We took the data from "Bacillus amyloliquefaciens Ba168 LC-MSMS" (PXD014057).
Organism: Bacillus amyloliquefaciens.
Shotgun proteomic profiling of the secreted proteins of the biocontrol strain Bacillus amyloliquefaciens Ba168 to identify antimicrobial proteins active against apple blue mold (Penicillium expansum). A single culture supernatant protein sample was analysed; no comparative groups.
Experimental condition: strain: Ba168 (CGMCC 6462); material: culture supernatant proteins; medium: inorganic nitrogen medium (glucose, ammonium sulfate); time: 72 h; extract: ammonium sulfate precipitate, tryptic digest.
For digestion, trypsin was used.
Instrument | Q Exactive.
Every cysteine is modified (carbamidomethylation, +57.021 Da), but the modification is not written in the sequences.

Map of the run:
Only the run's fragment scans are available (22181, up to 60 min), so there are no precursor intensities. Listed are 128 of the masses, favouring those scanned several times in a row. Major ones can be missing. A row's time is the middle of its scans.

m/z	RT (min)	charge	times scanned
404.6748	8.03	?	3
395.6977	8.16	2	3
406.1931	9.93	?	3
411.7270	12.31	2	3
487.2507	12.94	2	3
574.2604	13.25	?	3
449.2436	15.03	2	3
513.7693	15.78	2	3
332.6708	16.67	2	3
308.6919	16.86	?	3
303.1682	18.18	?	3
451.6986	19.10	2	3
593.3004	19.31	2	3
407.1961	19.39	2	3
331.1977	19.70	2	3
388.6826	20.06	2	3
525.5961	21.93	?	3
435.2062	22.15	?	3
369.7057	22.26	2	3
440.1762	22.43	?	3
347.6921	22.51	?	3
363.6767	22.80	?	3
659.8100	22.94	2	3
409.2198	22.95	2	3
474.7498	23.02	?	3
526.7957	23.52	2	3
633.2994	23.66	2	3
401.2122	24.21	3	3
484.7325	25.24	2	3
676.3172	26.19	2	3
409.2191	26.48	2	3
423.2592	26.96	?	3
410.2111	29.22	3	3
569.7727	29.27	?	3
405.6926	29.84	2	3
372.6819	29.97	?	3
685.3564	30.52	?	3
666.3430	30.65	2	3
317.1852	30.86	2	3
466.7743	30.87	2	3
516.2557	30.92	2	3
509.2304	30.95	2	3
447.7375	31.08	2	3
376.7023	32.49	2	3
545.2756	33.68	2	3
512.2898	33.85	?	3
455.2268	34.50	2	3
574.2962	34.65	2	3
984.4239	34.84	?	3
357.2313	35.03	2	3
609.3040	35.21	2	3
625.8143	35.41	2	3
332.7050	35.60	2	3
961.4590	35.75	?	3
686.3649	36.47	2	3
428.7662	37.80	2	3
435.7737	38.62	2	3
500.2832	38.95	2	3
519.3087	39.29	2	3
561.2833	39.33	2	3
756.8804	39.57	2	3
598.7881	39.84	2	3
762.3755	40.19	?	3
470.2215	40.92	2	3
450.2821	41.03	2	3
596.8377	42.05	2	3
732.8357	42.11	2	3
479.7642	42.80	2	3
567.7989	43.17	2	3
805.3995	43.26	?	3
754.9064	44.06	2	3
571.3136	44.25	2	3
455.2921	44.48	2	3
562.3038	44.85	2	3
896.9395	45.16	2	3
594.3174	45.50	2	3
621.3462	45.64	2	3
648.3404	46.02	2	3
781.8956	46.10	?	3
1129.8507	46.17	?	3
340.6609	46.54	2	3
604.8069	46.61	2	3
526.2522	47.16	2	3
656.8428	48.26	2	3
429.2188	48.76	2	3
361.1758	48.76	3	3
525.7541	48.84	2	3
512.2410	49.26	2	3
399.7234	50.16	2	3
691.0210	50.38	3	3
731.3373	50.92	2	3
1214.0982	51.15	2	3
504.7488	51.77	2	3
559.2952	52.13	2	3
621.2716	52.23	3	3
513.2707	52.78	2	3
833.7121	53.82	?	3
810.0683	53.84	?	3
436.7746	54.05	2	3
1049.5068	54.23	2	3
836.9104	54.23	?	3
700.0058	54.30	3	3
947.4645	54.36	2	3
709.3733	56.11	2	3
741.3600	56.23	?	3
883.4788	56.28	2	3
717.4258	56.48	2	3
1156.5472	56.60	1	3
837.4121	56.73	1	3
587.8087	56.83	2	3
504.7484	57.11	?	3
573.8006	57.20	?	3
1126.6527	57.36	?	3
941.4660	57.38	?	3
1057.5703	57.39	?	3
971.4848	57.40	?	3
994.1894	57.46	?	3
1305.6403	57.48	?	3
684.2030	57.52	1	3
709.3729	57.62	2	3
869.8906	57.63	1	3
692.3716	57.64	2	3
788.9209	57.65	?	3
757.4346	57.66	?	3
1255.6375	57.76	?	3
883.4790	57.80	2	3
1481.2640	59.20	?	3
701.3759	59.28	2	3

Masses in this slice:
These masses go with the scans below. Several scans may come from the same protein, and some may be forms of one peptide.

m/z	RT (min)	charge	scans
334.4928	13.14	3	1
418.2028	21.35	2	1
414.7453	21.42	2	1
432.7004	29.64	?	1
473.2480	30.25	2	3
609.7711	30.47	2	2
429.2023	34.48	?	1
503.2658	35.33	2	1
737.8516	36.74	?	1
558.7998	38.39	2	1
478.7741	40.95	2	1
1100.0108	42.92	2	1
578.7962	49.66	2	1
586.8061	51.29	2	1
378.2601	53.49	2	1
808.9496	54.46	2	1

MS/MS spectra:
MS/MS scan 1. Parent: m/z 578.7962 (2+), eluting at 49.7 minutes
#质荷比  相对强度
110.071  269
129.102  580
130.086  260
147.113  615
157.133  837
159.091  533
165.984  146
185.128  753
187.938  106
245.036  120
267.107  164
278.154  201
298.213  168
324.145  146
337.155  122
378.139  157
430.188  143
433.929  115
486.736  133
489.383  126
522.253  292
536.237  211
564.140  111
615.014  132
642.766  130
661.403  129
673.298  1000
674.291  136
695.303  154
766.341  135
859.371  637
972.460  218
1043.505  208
Sequences that fit:
- LALWHEEMK - 99%
Marked peaks: imm(H) 110.071 | y1-H2O 129.102 | y1-NH3 130.086 | y1 147.113 | a2 157.133 | imm(W) 159.091 | b2 185.128 | int HE 267.107 | y2 278.154 | b3 298.213 | int WH 324.145 | y5++ 337.155 | y6++ 430.188 | y7++ 486.736 | y8++ 522.253 | y4 536.237 | y5 673.298 | y6 859.371 | y7 972.460 | y8 1043.505

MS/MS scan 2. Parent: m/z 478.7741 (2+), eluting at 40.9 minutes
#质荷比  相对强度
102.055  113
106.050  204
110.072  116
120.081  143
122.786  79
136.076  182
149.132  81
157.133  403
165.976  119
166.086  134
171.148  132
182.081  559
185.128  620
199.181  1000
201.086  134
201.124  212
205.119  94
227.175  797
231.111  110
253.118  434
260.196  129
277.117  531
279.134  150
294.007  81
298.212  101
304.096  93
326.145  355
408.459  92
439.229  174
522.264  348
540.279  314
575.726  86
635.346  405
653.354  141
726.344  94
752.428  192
Sequences that fit:
- TSHITIVVS - 99%
Marked peaks: y1 106.050 | imm(H) 110.072 | y2 205.119 | b3 326.145 | b4 439.229 | b5-H2O 522.264 | b5 540.279 | b6-H2O 635.346 | b6 653.354 | b7 752.428

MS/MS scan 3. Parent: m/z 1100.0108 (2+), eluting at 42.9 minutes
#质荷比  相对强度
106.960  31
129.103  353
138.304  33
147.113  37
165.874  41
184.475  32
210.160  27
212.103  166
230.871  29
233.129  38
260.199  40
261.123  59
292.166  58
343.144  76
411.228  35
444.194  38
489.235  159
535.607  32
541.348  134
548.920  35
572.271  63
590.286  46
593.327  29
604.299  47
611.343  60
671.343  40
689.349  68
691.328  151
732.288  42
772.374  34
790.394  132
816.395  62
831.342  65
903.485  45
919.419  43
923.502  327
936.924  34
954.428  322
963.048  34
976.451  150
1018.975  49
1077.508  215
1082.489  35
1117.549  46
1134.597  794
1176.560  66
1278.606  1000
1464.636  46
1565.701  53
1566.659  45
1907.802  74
Sequences that fit:
- YKPNMTCQVTGEVSDDNLK - 99%
Marked peaks: y1-H2O 129.103 | y1 147.113 | y2 260.199 | b2 292.166 | int PNM 343.144 | int PNMT 444.194 | y5 604.299 | y6 691.328 | y7-H2O 772.374 | y7 790.394 | y8 919.419 | y17++ 954.428 | y9 976.451 | y10 1077.508 | y11 1176.560 | y13 1464.636 | y14 1565.701

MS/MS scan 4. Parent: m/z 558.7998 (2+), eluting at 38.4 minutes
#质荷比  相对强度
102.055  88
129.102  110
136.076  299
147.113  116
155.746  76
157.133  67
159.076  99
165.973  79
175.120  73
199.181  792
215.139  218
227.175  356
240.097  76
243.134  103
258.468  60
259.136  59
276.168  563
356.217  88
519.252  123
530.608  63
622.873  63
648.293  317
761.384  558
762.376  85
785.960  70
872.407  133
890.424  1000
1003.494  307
Sequences that fit:
- ILEIEQDTR - 99%
Marked peaks: imm(E) 102.055 | y1 175.120 | a2 199.181 | int LE-CO 215.139 | b2 227.175 | int LE 243.134 | y2-NH3 259.136 | y2 276.168 | b3 356.217 | y4 519.252 | y5 648.293 | y6 761.384 | y7-H2O 872.407 | y7 890.424 | y8 1003.494

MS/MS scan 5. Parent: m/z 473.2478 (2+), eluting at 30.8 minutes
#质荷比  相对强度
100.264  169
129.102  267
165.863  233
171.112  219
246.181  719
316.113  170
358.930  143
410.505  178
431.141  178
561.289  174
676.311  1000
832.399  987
Sequences that fit:
- LGVDEADVK - 99%
Marked peaks: y1-H2O 129.102 | b2 171.112 | y2 246.181 | int DEA 316.113 | int DEAD 431.141 | y5 561.289 | y6 676.311 | y8 832.399

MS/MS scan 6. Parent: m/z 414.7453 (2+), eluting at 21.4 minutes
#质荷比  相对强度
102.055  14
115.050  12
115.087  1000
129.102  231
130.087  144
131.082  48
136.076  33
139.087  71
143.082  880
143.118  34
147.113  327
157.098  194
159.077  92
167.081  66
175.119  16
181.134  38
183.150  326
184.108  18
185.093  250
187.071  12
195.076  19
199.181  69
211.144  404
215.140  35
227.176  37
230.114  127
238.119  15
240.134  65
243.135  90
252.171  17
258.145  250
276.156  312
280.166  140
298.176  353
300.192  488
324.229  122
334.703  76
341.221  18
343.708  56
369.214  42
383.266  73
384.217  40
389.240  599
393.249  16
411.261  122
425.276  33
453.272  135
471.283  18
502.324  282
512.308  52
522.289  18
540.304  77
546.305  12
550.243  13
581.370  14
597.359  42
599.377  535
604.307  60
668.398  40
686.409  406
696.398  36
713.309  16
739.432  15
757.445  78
Sequences that fit:
- AASPIIEK - 99%
Marked peaks: imm(E) 102.055 | a2 115.087 | y1-H2O 129.102 | y1-NH3 130.087 | int AS-CO 131.082 | b2 143.082 | y1 147.113 | int SP-CO 157.098 | int AS 159.077 | int SP-H2O 167.081 | int PI-CO 183.150 | int SP 185.093 | int II-CO 199.181 | int PI 211.144 | int IE-CO 215.140 | int II 227.176 | b3 230.114 | int IE 243.135 | y2-H2O 258.145 | y2 276.156 | int SPI-H2O 280.166 | int SPI 298.176 | y5++ 300.192 | int PII 324.229 | y6-H2O++ 334.703 | y6++ 343.708 | int ASPI 369.214 | y3 389.240 | int SPII 411.261 | int PIIE 453.272 | y4 502.324 | y5-H2O 581.370 | y5 599.377 | y6-H2O 668.398 | y6 686.409 | y7-H2O 739.432 | y7 757.445

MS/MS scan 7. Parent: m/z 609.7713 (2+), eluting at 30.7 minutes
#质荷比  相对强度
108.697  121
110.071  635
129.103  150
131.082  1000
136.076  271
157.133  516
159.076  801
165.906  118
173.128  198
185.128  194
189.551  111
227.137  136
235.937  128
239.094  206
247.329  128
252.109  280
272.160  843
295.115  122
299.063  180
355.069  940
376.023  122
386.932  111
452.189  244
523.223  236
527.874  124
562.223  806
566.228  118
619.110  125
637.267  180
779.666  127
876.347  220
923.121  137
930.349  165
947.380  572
Sequences that fit:
- SAIANAEHNYE - 65%
Marked peaks: imm(H) 110.071 | a2 131.082 | imm(Y) 136.076 | int AI-CO 157.133 | b2 159.076 | int AI 185.128 | int HN 252.109 | b3 272.160 | int NAEH 452.189 | y4 562.223 | y7 876.347 | y8-NH3 930.349 | y8 947.380

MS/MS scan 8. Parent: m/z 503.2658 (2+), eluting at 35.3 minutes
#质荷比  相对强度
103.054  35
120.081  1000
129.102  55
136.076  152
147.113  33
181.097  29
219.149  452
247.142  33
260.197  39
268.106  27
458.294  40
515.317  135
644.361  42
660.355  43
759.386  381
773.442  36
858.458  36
Sequences that fit:
- FVDEGPTLK - 99%
Marked peaks: imm(F) 120.081 | y1-H2O 129.102 | y1 147.113 | a2 219.149 | b2 247.142 | y2 260.197 | y4 458.294 | y5 515.317 | y6 644.361 | y7 759.386 | y8 858.458

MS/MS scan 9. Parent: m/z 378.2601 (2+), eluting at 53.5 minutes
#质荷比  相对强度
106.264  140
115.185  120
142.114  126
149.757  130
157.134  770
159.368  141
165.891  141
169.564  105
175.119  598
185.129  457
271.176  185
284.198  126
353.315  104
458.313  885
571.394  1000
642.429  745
Sequences that fit:
- LAIGLLR - 95%
Marked peaks: a2 157.134 | y1 175.119 | b2 185.129 | y2-NH3 271.176 | int IGL 284.198 | y4 458.313 | y5 571.394 | y6 642.429

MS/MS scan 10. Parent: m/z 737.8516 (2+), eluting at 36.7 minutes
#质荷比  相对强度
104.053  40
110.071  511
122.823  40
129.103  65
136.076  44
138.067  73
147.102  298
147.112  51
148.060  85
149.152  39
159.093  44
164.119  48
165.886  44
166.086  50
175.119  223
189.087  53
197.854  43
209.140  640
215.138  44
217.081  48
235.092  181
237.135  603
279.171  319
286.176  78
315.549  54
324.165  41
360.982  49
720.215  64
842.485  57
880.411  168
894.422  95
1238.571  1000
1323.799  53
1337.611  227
Sequences that fit:
- HVSQESIEQFDR - 90%
Marked peaks: imm(H) 110.071 | y1 175.119 | int ES-CO 189.087 | a2 209.140 | int ES 217.081 | b2 237.135 | b3 324.165 | y7 894.422 | y10 1238.571 | y11 1337.611

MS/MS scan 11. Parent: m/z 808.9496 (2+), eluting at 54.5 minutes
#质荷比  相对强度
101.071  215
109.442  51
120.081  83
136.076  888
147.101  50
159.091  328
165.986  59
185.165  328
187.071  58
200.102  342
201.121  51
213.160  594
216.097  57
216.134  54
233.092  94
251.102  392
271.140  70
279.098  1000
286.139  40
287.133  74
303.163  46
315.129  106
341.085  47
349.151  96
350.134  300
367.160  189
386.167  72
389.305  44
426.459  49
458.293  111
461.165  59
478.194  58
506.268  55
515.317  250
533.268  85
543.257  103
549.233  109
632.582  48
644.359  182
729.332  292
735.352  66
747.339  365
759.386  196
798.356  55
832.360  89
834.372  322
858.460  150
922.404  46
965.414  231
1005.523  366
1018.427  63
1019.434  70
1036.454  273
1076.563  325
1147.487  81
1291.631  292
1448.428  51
Compared with scan 8, the neutral mass is about 611.37 Da heavier. Shared peaks include scan 8's y4, y5, y6, y7 and y8.
Sequences that fit:
- LVISQAFVDEGPTLK - 99%
Marked peaks: imm(Q) 101.071 | imm(F) 120.081 | a2 185.165 | b2 213.160 | int SQA 287.133 | y4 458.293 | y5 515.317 | y6 644.359 | y7 759.386 | y8 858.460 | y9 1005.523 | y10 1076.563 | y12 1291.631

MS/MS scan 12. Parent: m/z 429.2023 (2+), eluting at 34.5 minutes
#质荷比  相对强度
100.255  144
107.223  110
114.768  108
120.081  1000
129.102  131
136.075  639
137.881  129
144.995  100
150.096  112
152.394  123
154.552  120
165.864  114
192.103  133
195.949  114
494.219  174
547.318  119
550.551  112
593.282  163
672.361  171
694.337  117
Sequences that fit:
- YTVMMGR - 80%
Marked peaks: imm(Y) 136.075 | y4 494.219 | y5 593.282 | y6 694.337

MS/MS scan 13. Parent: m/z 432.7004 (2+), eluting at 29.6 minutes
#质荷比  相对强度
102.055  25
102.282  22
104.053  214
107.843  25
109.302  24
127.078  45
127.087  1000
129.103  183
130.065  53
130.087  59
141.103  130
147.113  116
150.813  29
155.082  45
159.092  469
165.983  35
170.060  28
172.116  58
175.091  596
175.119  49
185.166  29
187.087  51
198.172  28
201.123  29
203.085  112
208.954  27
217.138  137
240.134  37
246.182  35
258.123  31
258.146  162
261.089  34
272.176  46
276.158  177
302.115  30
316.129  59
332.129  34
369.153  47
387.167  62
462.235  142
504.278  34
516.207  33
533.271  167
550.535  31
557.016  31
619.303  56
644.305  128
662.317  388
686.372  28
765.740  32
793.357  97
Sequences that fit:
- AMEAWEK - 99%
Marked peaks: imm(E) 102.055 | imm(M) 104.053 | y1-H2O 129.103 | y1-NH3 130.087 | y1 147.113 | imm(W) 159.092 | a2 175.091 | b2 203.085 | int AW 258.123 | y2-H2O 258.146 | int ME 261.089 | y2 276.158 | int WE 316.129 | b3 332.129 | int EAW 387.167 | y3 462.235 | int EAWE 516.207 | y4 533.271 | y5-H2O 644.305 | y5 662.317 | y6 793.357

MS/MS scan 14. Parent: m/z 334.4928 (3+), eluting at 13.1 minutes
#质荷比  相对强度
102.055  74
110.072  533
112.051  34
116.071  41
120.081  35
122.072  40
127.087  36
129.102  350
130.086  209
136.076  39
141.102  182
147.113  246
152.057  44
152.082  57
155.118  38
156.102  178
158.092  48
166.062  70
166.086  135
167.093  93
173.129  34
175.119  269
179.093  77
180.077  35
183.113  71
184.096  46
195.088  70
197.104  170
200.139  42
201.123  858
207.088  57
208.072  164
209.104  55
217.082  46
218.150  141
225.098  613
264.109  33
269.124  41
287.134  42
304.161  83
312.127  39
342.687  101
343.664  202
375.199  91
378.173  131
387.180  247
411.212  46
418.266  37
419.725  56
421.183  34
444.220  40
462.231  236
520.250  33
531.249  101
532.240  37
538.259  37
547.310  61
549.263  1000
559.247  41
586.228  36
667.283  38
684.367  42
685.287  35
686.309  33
Sequences that fit:
- DISHSSAER - 99%
Marked peaks: imm(E) 102.055 | imm(H) 110.072 | y1-NH3 158.092 | y1 175.119 | int SH-CO 197.104 | a2 201.123 | int SH-H2O 207.088 | int SH 225.098 | y2-NH3 287.134 | y2 304.161 | y6++ 343.664 | y3 375.199 | y7-H2O++ 378.173 | y7++ 387.180 | y4-H2O 444.220 | y4 462.231 | y5-H2O 531.249 | y5-NH3 532.240 | y5 549.263

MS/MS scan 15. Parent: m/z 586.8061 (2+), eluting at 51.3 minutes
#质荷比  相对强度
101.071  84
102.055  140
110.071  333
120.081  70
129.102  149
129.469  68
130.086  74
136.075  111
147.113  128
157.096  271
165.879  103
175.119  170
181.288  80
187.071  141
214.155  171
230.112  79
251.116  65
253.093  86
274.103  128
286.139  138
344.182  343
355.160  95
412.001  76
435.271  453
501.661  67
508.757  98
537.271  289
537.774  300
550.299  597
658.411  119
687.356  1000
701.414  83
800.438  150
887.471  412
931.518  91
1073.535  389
Sequences that fit:
- VGESIHDIFR - 99%
Marked peaks: imm(E) 102.055 | imm(H) 110.071 | imm(F) 120.081 | a2 129.102 | b2 157.096 | y1 175.119 | int GE 187.071 | int HD 253.093 | int GES 274.103 | b3 286.139 | y5++ 344.182 | b4-H2O 355.160 | y3 435.271 | y8++ 508.757 | y9++ 537.271 | y9++ iso1 537.774 | y4 550.299 | y5 687.356 | y6 800.438 | y7 887.471 | y9 1073.535

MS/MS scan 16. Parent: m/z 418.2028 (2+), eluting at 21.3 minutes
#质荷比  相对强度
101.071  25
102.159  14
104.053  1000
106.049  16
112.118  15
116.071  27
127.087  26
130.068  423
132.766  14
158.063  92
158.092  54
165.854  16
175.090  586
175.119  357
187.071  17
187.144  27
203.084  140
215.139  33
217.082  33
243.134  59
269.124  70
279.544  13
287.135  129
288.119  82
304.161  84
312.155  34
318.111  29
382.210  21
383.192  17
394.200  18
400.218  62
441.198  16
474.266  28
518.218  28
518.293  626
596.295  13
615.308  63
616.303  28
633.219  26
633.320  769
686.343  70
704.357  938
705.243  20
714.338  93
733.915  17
Sequences that fit:
- MADTLER - 99%
Marked peaks: imm(M) 104.053 | y1-NH3 158.092 | a2 175.090 | y1 175.119 | int AD 187.071 | int TL-CO 187.144 | b2 203.084 | int TL 215.139 | int DT 217.082 | int LE 243.134 | y2-NH3 287.135 | int ADT 288.119 | y2 304.161 | b3 318.111 | y3-NH3 400.218 | y4 518.293 | y5-H2O 615.308 | y5 633.320 | y6-H2O 686.343 | y6 704.357

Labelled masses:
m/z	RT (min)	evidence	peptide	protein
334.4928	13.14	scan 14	DISHSSAER	Adenylosuccinate lyase (A0AAP7N5P8)
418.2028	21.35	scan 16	MADTLER	acpP
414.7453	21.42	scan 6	AASPIIEK	rplV
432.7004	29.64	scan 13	AMEAWEK	Adenylosuccinate lyase (A0AAP7N5P8)
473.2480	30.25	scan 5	LGVDEADVK	acpP
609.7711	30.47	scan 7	SAIANAEHNYE (uncertain)	rplV, if the peptide is right
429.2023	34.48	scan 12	YTVMMGR (uncertain)	Adenylosuccinate lyase (A0AAP7N5P8), if the peptide is right
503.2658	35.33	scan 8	FVDEGPTLK	rplV
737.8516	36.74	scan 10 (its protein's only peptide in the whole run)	HVSQESIEQFDR	Acetoin utilization protein AcuA (A0AAP7TAE4) (rests on one peptide)
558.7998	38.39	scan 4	ILEIEQDTR	Adenylosuccinate lyase (A0AAP7N5P8)
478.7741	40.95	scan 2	TSHITIVVS	rplV
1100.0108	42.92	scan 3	YKPNMTCQVTGEVSDDNLK	abrB
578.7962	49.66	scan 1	LALWHEEMK	Adenylosuccinate lyase (A0AAP7N5P8)
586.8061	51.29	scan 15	VGESIHDIFR	rnjA
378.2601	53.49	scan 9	LAIGLLR	rnjA
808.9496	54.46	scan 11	LVISQAFVDEGPTLK	rplV

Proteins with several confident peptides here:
- Scans 1, 4, 13 and 14: 4 peptides of Adenylosuccinate lyase (BKP66_17760, A0AAP7N5P8). These scans cover residues 59-67, 154-162, 302-310 and 379-385 of its 430 residues. Scan 12 may belong here too.
- Scans 2, 6, 8 and 11: 4 peptides of Large ribosomal subunit protein uL22 (rplV, F5HRJ6). These scans cover residues 42-49, 69-83 and 100-108 of its 113 residues. Scan 7 may belong here too.
- Scans 5 and 16: 2 peptides of Acyl carrier protein (acpP, A0A0D7XWJ7). These scans cover residues 1-7 and 16-24 of its 77 residues.
- Scans 9 and 15: 2 peptides of Ribonuclease J (rnjA, A0A9Q3LIA7). These scans cover residues 99-105 and 211-220 of its 555 residues.